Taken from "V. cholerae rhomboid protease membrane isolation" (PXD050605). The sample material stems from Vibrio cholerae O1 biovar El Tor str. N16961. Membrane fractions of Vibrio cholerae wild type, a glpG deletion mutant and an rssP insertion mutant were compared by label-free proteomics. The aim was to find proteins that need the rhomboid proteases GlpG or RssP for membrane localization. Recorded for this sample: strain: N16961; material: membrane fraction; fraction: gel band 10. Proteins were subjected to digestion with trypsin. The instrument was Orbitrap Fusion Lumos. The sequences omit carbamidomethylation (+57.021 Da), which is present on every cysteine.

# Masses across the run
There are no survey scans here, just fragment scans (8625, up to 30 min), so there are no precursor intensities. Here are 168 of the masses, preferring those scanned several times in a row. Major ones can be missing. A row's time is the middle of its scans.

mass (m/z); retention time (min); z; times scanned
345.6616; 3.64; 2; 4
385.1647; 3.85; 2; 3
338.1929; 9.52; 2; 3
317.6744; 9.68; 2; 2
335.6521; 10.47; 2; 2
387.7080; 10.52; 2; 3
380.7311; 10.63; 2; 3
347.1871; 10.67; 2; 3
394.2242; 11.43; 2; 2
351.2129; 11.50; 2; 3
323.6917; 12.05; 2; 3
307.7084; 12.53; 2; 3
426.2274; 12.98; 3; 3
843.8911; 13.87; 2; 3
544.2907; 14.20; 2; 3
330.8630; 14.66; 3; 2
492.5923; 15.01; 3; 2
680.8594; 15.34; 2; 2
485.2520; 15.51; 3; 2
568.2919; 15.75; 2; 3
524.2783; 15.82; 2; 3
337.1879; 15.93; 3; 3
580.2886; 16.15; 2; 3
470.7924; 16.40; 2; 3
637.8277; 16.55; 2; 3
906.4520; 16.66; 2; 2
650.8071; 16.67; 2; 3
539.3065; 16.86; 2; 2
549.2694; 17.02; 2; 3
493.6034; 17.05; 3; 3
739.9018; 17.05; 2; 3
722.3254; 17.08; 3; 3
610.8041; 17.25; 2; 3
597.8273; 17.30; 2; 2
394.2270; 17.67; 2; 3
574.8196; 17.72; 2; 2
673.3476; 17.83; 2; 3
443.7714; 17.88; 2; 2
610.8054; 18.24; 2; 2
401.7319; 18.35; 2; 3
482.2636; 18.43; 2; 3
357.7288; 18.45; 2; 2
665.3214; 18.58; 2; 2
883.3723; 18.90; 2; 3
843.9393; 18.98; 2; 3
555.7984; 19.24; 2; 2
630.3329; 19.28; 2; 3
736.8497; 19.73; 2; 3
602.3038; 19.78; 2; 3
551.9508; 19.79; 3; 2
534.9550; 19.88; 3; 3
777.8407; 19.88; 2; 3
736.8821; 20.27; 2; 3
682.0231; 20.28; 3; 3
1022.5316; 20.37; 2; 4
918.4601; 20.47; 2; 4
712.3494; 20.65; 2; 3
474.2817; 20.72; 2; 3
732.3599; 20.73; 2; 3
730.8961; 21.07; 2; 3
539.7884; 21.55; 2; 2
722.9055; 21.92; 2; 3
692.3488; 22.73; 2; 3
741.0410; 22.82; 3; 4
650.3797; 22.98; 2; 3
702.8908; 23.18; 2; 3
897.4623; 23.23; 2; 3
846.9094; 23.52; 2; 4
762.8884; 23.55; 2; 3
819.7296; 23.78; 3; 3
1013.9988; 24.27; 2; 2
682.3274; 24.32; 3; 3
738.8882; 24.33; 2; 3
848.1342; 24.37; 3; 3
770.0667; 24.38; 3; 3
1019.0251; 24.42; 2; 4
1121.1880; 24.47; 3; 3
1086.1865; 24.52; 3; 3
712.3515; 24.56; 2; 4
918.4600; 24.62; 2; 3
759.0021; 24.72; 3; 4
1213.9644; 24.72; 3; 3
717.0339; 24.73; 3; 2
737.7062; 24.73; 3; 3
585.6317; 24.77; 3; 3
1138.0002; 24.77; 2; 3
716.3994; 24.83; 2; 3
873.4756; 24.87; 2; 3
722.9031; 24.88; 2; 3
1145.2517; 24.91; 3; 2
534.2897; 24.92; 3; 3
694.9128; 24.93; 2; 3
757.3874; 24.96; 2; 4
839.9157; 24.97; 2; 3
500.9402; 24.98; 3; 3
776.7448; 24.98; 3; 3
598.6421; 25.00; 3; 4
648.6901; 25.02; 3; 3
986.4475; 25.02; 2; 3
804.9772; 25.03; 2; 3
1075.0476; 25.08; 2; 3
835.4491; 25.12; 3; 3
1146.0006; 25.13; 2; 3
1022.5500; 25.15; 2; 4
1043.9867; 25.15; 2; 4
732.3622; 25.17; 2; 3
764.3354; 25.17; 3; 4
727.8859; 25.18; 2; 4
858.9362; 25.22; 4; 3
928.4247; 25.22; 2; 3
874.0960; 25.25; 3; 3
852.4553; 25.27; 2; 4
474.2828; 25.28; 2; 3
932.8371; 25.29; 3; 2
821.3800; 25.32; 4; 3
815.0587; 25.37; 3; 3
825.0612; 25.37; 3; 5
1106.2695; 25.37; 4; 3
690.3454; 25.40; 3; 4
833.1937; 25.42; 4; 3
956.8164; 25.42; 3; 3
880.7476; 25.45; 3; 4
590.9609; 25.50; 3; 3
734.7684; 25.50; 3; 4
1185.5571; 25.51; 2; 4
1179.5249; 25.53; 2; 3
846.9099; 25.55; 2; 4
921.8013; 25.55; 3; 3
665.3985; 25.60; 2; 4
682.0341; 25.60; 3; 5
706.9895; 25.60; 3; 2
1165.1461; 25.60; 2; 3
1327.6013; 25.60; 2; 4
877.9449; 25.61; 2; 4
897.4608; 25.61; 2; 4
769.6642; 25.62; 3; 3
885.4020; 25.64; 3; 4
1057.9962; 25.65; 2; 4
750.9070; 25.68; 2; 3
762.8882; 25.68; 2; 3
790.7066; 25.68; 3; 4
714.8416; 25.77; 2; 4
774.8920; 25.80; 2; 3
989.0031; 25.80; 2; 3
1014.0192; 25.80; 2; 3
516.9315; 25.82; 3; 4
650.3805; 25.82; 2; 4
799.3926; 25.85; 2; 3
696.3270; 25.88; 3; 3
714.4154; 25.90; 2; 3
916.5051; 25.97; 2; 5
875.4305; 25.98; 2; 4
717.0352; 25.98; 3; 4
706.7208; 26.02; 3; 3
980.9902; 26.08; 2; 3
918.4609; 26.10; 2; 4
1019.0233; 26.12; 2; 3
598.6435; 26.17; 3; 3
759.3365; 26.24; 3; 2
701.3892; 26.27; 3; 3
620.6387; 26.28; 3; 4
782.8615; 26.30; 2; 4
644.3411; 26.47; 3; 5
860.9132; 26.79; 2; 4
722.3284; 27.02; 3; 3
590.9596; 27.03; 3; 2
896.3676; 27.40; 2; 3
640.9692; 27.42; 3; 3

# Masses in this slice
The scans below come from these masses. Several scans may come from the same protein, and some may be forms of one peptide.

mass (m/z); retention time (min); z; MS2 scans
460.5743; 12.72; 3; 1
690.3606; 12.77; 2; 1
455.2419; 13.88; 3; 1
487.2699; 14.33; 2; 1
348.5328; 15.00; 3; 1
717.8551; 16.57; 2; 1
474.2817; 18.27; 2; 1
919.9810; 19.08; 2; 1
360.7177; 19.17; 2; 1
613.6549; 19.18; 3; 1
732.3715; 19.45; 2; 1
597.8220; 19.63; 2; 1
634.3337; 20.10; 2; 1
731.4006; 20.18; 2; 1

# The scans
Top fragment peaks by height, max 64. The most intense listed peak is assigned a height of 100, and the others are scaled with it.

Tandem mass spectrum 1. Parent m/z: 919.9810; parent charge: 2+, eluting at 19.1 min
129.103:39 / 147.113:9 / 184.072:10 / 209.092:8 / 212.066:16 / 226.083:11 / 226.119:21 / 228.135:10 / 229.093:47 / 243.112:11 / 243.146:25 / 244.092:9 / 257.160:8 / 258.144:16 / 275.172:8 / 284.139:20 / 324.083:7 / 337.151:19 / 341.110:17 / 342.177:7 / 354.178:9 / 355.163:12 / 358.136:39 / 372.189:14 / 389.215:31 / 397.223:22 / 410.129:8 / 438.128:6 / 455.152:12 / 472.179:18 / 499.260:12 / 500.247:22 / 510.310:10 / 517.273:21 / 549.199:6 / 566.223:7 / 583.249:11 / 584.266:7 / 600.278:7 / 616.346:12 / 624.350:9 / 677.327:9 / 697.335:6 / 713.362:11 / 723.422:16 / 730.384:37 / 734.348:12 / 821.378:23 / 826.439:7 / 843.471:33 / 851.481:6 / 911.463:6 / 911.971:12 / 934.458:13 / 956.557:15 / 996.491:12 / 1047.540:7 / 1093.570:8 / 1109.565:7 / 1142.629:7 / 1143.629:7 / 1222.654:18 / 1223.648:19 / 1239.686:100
Hits: {"NNENKPWIINVQNQK": "99%"}
Protein: ParA family protein (VC_A1115, Q9KKJ2)
Annotation:
ion	m/z
y(1)-H2O	129.103
y(1)	147.113
b(2)-NH3	212.066
internal-NE-H2O	226.083
internal-IN	228.135
b(2)	229.093
internal-NK	243.146
internal-NE	244.092
y(2)-H2O	257.160
y(2)-NH3	258.144
y(2)	275.172
internal-PW	284.139
b(3)-NH3	341.110
internal-NVQ	342.177
b(3)	358.136
y(3)-NH3	372.189
y(3)	389.215
internal-PWI	397.223
b(4)-NH3	455.152
b(4)	472.179
y(4)-H2O	499.260
y(4)-NH3	500.247
internal-PWII	510.310
y(4)	517.273
b(5)-NH3	583.249
b(5)	600.278
y(5)	616.346
internal-PWIIN	624.350
y(6)-NH3	713.362
internal-PWIINV	723.422
y(6)	730.384
y(7)-NH3	826.439
y(7)	843.471
p-NH3^2+	911.463
p-NH3^2+ iso1	911.971
y(8)	956.557
b(8)	996.491
b(9)	1109.565
y(9)	1142.629
y(9) iso1	1143.629
y(10)-NH3	1222.654
y(10)-NH3 iso1	1223.648
y(10)	1239.686

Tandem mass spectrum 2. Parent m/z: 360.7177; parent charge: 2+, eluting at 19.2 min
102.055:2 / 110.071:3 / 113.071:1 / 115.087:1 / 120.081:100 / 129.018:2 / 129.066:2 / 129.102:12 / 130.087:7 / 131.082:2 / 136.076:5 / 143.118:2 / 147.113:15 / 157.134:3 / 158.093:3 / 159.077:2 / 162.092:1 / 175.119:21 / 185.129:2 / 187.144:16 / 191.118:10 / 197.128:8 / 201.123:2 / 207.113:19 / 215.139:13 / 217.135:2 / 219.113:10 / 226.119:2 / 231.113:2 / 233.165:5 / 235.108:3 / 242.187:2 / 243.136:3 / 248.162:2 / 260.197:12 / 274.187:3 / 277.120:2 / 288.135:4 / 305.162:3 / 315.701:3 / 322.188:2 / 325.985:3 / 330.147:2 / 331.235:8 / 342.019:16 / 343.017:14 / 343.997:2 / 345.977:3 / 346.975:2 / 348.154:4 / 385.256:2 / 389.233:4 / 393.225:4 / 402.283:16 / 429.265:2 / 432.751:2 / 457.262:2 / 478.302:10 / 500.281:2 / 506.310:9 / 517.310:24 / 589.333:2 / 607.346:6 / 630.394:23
Hits: not identified

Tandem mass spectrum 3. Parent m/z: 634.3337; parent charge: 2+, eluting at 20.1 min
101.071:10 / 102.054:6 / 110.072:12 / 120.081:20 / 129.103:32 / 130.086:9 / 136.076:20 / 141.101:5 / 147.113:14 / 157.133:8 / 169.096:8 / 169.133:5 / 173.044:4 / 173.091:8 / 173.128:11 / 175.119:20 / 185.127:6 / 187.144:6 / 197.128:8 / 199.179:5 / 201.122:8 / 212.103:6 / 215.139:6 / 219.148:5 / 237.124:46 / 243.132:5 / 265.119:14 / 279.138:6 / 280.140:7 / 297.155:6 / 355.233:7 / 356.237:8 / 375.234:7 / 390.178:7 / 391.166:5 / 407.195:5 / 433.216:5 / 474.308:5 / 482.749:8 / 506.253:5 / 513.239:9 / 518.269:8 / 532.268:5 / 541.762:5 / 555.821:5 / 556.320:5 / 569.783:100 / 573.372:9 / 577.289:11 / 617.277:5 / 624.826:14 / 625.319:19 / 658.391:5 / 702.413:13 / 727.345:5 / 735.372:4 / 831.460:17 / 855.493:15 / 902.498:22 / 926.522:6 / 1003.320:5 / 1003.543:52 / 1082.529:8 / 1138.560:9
Hits: {"TYTAEEVVSLR": "90%"}
Protein: Isocitrate lyase (VC_0736, Q9KTZ4)
Annotation:
ion	m/z
immonium E	102.054
immonium Y	136.076
y(1)	175.119
a(2)	237.124
b(2)	265.119
y(3)	375.234
y(4)	474.308
y(5)	573.372
y(6)	702.413
y(7)	831.460
y(8)	902.498
y(9)	1003.543

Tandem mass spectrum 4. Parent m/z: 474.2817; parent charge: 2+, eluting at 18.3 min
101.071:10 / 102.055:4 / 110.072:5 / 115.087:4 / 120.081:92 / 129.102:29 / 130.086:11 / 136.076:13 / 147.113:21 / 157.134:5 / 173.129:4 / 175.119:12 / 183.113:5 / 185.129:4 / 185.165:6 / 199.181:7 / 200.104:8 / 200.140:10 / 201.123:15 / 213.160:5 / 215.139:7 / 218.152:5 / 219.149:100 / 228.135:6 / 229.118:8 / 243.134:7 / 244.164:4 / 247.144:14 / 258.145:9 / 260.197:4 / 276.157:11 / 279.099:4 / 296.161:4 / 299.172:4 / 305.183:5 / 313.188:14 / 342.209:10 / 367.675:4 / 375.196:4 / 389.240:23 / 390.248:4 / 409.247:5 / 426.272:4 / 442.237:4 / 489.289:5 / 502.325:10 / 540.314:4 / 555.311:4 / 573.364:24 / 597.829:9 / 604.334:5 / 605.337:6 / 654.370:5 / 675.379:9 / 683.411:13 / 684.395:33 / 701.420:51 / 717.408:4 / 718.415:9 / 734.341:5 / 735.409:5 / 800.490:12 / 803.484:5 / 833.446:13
Hits: {"FVQAILEK": "99%"}
Protein: N-acetylmannosamine kinase (nanK, Q9KR61)
Annotation:
ion	m/z
immonium Q	101.071
immonium E	102.055
immonium F	120.081
y(1)-H2O	129.102
y(1)-NH3	130.086
y(1)	147.113
internal-AI-CO	157.134
internal-AI	185.129
internal-QA	200.104
internal-VQ-CO	200.140
internal-LE-CO	215.139
a(2)	219.149
internal-VQ	228.135
internal-LE	243.134
b(2)	247.144
y(2)-H2O	258.145
y(2)	276.157
internal-VQA	299.172
internal-QAI	313.188
y(6)-H2O^2+	342.209
y(3)	389.240
internal-QAIL	426.272
y(4)	502.325
y(5)	573.364
y(6)-H2O	683.411
y(6)-NH3	684.395
y(6)	701.420
y(7)	800.490

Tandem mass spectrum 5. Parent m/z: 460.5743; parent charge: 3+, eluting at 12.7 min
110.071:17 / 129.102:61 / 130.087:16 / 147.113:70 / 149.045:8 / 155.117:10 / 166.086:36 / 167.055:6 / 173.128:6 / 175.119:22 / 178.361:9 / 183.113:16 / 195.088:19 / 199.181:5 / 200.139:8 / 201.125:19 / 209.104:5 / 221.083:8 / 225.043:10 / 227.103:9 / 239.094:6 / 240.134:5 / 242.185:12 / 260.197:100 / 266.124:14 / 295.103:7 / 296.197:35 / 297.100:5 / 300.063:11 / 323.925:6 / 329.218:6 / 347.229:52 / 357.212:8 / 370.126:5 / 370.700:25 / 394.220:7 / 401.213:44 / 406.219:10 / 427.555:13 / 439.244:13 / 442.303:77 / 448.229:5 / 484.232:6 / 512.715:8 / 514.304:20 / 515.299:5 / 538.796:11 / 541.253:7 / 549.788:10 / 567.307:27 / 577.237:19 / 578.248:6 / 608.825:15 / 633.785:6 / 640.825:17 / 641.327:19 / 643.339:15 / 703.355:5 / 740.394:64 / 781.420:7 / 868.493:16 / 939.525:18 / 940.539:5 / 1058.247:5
Hits: {"VM[+15.9949]GHAKPELPER": "99%"}
Protein: UPF0250 protein VC_0945 (VC_0945, Q9KTF7)
Annotation:
ion	m/z
immonium H	110.071
y(1)	175.119
b(2)-CH4SO	183.113
b(3)-CH4SO	240.134
internal-GHA	266.124
y(6)^2+	370.700
internal-GHAK	394.220
y(3)	401.213
y(11)^3+	427.555
p-CH4SO^3+	439.244
b(5)-CH4SO	448.229
y(4)	514.304
y(9)^2+	538.796
y(10)^2+	567.307
y(11)-CH4SO^2+	608.825
y(11)^2+	640.825
y(11)^2+ iso1	641.327
y(5)	643.339
y(6)	740.394
y(7)	868.493
y(8)	939.525

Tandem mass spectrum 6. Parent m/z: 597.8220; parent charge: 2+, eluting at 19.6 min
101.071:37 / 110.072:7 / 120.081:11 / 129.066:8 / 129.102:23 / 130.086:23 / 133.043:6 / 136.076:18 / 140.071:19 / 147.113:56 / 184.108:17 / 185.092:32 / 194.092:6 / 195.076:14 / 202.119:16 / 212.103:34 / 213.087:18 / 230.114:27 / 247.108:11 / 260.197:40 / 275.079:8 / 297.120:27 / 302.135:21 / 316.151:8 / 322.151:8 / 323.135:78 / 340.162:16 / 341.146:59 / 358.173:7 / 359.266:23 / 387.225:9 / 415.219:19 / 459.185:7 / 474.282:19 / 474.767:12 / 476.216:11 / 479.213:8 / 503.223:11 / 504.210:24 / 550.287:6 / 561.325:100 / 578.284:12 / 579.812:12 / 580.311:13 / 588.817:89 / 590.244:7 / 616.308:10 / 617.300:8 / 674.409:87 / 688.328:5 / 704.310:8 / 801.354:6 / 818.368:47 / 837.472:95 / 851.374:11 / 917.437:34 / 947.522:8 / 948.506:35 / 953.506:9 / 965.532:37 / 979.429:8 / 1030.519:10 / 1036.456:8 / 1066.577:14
Hits: {"QTQYLSDVIK": "99%"}
Protein: Methyl-accepting chemotaxis protein (VC_2439, Q9KPD3)
Annotation:
ion	m/z
a(1)	101.071
y(1)-H2O	129.102
y(1)-NH3	130.086
immonium Y	136.076
y(1)	147.113
a(2)	202.119
b(2)-H2O	212.103
b(2)-NH3	213.087
b(2)	230.114
y(2)	260.197
internal-SDV	302.135
internal-LSD	316.151
b(3)-H2O	340.162
b(3)-NH3	341.146
b(3)	358.173
y(3)	359.266
internal-LSDV	415.219
internal-YLSD	479.213
b(4)-H2O	503.223
b(4)-NH3	504.210
y(5)	561.325
p-H2O^2+	588.817
b(5)-H2O	616.308
b(5)-NH3	617.300
y(6)	674.409
b(7)-H2O	818.368
y(7)	837.472
b(8)-H2O	917.437
y(8)-H2O	947.522
y(8)-NH3	948.506
y(8)	965.532
b(9)-H2O	1030.519
y(9)	1066.577
Further peaks fit a co-eluting peptide: CGGAFYCSFK, charge 2, m/z 598.75; its peaks: b(3) 275.079, y(5) 704.310, y(6) 851.374, y(8) 979.429, y(9) 1036.456

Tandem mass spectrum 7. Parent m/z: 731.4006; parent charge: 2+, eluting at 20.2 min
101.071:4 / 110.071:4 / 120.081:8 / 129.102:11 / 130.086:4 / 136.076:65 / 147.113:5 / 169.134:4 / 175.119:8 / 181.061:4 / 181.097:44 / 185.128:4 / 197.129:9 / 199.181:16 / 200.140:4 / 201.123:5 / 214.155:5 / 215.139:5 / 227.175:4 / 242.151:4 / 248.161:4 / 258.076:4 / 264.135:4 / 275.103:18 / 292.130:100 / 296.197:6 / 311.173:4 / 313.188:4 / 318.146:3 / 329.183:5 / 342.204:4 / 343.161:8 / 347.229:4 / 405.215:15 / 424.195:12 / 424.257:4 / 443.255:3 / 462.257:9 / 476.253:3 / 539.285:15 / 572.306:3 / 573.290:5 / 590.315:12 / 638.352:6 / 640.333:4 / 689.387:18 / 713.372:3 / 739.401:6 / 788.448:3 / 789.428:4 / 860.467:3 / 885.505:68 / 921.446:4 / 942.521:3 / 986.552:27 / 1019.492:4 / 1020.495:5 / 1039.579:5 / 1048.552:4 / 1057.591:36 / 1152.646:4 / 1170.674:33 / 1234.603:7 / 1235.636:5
Hits: {"YQIATPVVQDVTK": "99%"}
Protein: N-acetylmannosamine kinase (nanK, Q9KR61)
Annotation:
ion	m/z
immonium Q	101.071
y(1)-H2O	129.102
y(1)-NH3	130.086
immonium Y	136.076
y(1)	147.113
internal-PV-CO	169.134
internal-IA	185.128
internal-PV	197.129
internal-VT	201.123
internal-QI-CO	214.155
internal-QI	242.151
y(2)	248.161
a(2)	264.135
b(2)-NH3	275.103
b(2)	292.130
internal-PVV	296.197
internal-QIA	313.188
internal-VQD	343.161
y(3)	347.229
b(3)	405.215
internal-PVVQ	424.257
y(8)^2+	443.255
y(4)	462.257
b(4)	476.253
internal-PVVQD	539.285
y(5)-H2O	572.306
y(5)-NH3	573.290
y(5)	590.315
internal-PVVQDV	638.352
y(6)	689.387
y(7)	788.448
y(8)	885.505
y(9)	986.552
y(10)-H2O	1039.579
y(10)	1057.591
y(11)	1170.674

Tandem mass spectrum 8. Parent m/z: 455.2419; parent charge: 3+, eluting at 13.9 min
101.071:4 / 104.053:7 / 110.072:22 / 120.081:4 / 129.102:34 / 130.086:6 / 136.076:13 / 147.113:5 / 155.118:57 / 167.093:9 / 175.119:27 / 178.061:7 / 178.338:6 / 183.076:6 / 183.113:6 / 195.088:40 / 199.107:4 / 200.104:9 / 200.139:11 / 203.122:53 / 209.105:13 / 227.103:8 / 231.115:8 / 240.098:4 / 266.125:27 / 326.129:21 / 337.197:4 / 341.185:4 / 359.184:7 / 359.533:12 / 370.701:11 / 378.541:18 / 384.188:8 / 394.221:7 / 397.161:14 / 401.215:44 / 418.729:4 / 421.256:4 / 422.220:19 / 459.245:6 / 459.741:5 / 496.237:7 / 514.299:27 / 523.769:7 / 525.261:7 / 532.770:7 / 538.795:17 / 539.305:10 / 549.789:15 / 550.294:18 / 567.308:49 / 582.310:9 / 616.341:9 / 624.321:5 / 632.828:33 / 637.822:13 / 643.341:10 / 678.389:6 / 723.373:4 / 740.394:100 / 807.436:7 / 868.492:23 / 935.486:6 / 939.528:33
Relative to scan 5, this peptide measures about 16.00 Da lighter. Shared peaks include that scan's y(4), y(5), y(6), y(6)^2+, y(7), y(8), y(9)^2+ and y(10)^2+. Moved by the same mass, divided by the ion's charge: that scan's y(11)^2+ to 632.828, y(11)^3+ to 422.220.
Hits: {"VMGHAKPELPER": "99%"}
Protein: UPF0250 protein VC_0945 (VC_0945, Q9KTF7)
Annotation:
ion	m/z
immonium M	104.053
immonium H	110.072
internal-GH-CO	167.093
y(1)	175.119
internal-GH	195.088
internal-PE-CO	199.107
internal-AK	200.139
a(2)	203.122
internal-HA	209.105
internal-PE	227.103
b(2)	231.115
internal-GHA	266.125
internal-MGH	326.129
internal-HAK	337.197
y(9)^3+	359.533
y(6)^2+	370.701
y(10)^3+	378.541
y(3)-NH3	384.188
internal-GHAK	394.221
y(3)	401.215
y(11)^3+	422.220
b(5)	496.237
y(4)	514.299
y(9)^2+	538.795
y(10)^2+	567.308
y(11)^2+	632.828
y(5)	643.341
y(6)-NH3	723.373
y(6)	740.394
y(7)	868.492
y(8)	939.528

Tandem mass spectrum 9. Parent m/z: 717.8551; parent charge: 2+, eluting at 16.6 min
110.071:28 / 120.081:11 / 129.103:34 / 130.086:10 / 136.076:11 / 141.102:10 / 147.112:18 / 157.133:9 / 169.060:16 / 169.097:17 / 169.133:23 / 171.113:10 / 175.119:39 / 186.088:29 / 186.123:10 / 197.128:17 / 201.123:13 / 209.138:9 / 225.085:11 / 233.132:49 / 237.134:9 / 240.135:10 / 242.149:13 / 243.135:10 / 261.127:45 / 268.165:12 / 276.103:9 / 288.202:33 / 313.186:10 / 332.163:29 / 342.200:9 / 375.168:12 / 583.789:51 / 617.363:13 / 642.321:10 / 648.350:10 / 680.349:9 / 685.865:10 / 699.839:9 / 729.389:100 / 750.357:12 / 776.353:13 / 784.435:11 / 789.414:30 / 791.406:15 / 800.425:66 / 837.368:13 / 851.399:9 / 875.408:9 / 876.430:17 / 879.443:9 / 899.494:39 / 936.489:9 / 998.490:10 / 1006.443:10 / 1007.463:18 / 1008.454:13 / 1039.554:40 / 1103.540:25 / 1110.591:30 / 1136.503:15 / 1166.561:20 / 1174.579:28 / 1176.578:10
Hits: {"M[+15.9949]LAGM[+15.9949]VAPTGGEIR": "99%"}
Protein: Peptide ABC transporter, ATP-binding protein (VC_1684, Q9KRF8)
Annotation:
ion	m/z
y(1)	175.119
b(2)-CH4SO	197.128
a(2)	233.132
internal-LAG	242.149
b(2)	261.127
b(3)-CH4SO	268.165
internal-AGM[+15.9949]	276.103
y(2)	288.202
b(3)	332.163
internal-AGM[+15.9949]V	375.168
y(7)	729.389
y(8)	800.425
y(9)	899.494
y(11)-CH4SO	1039.554
y(11)	1103.540
y(12)-CH4SO	1110.591
y(12)	1174.579

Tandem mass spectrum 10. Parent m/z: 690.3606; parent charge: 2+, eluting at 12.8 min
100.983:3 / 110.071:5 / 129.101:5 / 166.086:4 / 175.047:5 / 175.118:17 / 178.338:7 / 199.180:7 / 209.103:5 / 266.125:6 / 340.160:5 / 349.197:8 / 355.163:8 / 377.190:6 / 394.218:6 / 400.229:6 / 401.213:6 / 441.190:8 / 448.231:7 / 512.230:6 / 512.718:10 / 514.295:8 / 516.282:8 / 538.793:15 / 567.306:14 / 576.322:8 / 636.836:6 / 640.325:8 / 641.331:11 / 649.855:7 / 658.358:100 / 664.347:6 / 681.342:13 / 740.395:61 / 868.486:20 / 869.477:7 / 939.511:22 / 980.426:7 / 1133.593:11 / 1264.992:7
Same neutral mass as scan 5, in a different charge state and at about the same time. The peaks in common include that scan's y(1), y(3), y(4), y(6), y(7), y(8), y(9)^2+ and y(10)^2+.
Hits: {"VM[+15.9949]GHAKPELPER": "99%"}
Protein: UPF0250 protein VC_0945 (VC_0945, Q9KTF7)
Annotation:
ion	m/z
immonium H	110.071
y(1)	175.118
internal-HA	209.103
internal-GHA	266.125
b(4)-CH4SO	377.190
internal-GHAK	394.218
y(3)	401.213
b(4)	441.190
b(5)-CH4SO	448.231
b(5)	512.230
y(4)	514.295
y(9)^2+	538.793
y(10)^2+	567.306
b(6)-CH4SO	576.322
b(6)	640.325
p-CH4SO^2+	658.358
p-H2O^2+	681.342
y(6)	740.395
y(7)	868.486
y(8)	939.511
y(10)	1133.593

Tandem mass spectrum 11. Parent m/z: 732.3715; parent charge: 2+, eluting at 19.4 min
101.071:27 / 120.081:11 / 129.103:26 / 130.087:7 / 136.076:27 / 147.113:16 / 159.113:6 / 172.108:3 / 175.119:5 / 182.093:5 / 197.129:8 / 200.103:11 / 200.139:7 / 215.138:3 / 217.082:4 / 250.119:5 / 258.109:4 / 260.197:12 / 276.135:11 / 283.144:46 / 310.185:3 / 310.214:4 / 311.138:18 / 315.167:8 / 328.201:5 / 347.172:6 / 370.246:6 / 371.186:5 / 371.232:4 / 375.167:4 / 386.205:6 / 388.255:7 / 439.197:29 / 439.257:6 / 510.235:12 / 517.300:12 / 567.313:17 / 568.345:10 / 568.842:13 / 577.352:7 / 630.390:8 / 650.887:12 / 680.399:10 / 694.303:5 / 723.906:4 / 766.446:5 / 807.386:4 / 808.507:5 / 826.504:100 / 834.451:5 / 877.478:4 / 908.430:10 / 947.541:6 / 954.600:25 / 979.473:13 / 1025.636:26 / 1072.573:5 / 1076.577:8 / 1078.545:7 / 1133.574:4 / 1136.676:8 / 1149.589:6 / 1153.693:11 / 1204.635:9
Hits: {"SVQAVATLCCNLK": "90%"}
Protein: N-acetylmannosamine kinase (nanK, Q9KR61)
Annotation:
ion	m/z
immonium Q	101.071
y(1)-H2O	129.103
y(1)-NH3	130.087
y(1)	147.113
a(2)	159.113
y(2)	260.197
b(3)	315.167
b(4)	386.205
y(5)	694.303
y(6)	807.386
y(7)	908.430
y(8)	979.473
y(9)	1078.545
y(10)	1149.589
Further peaks fit a co-eluting peptide: YFQAKPVIEQIK, charge 2, m/z 732.42; its peaks: b(2) 311.138, y(3) 388.255, b(3) 439.197, b(4) 510.235, y(4) 517.300, y(7) 826.504, b(7) 834.451, b(8) 947.541, y(8) 954.600, y(9) 1025.636, b(9) 1076.577, y(10) 1153.693, b(10) 1204.635

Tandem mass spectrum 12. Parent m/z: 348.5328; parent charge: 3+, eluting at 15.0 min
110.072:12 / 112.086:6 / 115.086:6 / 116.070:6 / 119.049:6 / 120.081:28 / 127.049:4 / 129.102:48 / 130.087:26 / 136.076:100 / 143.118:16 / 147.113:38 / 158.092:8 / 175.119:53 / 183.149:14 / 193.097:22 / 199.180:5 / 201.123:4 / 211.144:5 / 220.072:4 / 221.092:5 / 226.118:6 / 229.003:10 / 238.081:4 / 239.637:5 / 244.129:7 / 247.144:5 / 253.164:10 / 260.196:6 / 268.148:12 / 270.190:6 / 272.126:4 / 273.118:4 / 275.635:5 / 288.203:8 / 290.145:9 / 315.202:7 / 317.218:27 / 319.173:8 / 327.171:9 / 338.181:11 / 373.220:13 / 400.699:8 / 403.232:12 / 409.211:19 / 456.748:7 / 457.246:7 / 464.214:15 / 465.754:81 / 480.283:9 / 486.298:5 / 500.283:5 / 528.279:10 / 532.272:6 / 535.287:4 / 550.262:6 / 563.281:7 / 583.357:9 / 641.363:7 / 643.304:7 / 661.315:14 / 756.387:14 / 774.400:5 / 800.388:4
Hits: {"LLREELDR": "99%"}
Protein: Transcription elongation factor GreA (greA, Q9KU89)
Annotation:
ion	m/z
immonium R-NH3	112.086
y(1)-NH3	158.092
y(1)	175.119
a(2)	199.180
y(2)-NH3	273.118
y(2)	290.145
y(6)-NH3^2+	400.699
y(3)	403.232
y(6)^2+	409.211
y(7)-H2O^2+	456.748
y(7)-H2O^2+ iso1	457.246
y(7)^2+	465.754
internal-LREE	528.279
y(4)	532.272
b(5)	641.363
y(5)-H2O	643.304
y(5)	661.315
y(6)-NH3	800.388
Further peaks fit a co-eluting peptide: GYKDVYGIK, charge 3, m/z 348.19; its peaks: y(1) 147.113, b(2) 221.092, y(2) 260.196, y(3) 317.218, b(4) 464.214, y(4) 480.283, b(5) 563.281

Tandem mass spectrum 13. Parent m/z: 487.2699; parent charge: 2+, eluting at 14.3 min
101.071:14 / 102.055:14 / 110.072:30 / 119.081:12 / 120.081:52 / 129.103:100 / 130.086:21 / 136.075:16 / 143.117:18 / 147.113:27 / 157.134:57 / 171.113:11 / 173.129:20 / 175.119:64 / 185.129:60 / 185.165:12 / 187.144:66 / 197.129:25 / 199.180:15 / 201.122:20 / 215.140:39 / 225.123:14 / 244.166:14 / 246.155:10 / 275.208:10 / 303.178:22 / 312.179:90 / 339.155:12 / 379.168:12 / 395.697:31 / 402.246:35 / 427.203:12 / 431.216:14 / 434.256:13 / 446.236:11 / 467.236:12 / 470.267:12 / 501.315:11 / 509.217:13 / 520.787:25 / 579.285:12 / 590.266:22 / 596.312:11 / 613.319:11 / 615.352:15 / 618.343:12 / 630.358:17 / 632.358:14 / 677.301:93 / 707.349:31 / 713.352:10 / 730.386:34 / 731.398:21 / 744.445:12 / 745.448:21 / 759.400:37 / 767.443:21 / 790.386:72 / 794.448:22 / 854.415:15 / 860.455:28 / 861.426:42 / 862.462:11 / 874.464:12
Hits: {"ITEAIAEAR": "99%"}
Protein: Transcription elongation factor GreA (greA, Q9KU89)
Annotation:
ion	m/z
immonium E	102.055
y(1)	175.119
a(2)	187.144
b(2)-H2O	197.129
b(2)	215.140
y(2)	246.155
y(4)	446.236
y(6)	630.358
y(7)	759.400
y(8)	860.455

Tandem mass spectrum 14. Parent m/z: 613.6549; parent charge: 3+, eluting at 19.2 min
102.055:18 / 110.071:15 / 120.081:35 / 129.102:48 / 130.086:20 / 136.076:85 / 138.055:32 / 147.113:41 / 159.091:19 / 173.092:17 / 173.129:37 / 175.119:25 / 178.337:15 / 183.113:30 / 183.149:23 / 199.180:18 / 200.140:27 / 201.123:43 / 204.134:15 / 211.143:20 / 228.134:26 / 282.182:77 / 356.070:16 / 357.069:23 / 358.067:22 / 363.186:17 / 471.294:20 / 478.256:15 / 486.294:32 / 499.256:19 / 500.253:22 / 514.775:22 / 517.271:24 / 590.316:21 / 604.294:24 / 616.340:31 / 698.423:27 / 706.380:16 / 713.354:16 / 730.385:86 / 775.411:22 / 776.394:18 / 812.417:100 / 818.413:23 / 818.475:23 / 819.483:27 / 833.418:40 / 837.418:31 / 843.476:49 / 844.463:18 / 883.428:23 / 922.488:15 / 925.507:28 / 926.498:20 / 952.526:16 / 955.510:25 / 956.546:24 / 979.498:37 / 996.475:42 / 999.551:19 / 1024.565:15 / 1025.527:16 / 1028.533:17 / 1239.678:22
The same neutral mass as scan 1, at another charge and at about the same time. The peaks in common include that scan's b(8), y(1), y(4), y(5), y(6), y(7), y(8) and y(10).
Hits: {"NNENKPWIINVQNQK": "99%"}
Protein: ParA family protein (VC_A1115, Q9KKJ2)
Annotation:
ion	m/z
immonium E	102.055
y(1)-H2O	129.102
y(1)-NH3	130.086
y(1)	147.113
immonium W	159.091
y(4)-NH3	500.253
y(4)	517.271
y(5)	616.340
y(6)-NH3	713.354
y(6)	730.385
y(7)	843.476
y(8)	956.546
b(8)	996.475
y(10)	1239.678

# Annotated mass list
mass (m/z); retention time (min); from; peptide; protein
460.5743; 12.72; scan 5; VM[+15.9949]GHAKPELPER; VC_0945
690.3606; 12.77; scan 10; VM[+15.9949]GHAKPELPER; VC_0945
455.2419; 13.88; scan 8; VMGHAKPELPER; VC_0945
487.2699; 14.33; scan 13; ITEAIAEAR; greA
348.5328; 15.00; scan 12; LLREELDR; greA
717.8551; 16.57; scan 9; M[+15.9949]LAGM[+15.9949]VAPTGGEIR; Peptide ABC transporter, ATP-binding protein (Q9KRF8)
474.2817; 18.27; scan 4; FVQAILEK; nanK
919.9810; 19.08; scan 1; NNENKPWIINVQNQK; ParA family protein (Q9KKJ2)
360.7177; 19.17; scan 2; not assigned; -
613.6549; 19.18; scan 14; NNENKPWIINVQNQK; ParA family protein (Q9KKJ2)
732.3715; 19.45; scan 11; SVQAVATLCCNLK; nanK
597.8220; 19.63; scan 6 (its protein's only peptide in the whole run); QTQYLSDVIK; Methyl-accepting chemotaxis protein (Q9KPD3) (rests on one peptide)
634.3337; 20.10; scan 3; TYTAEEVVSLR; Isocitrate lyase (Q9KTZ4)
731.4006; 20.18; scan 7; YQIATPVVQDVTK; nanK

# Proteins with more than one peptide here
- Scans 4, 7 and 11: 3 peptides of N-acetylmannosamine kinase (nanK, Q9KR61). These scans cover residues 27-47 and 216-228 of its 287 residues.
- Scans 12 and 13: 2 peptides of Transcription elongation factor GreA (greA, Q9KU89). These scans cover residues 13-20 and 28-36 of its 157 residues.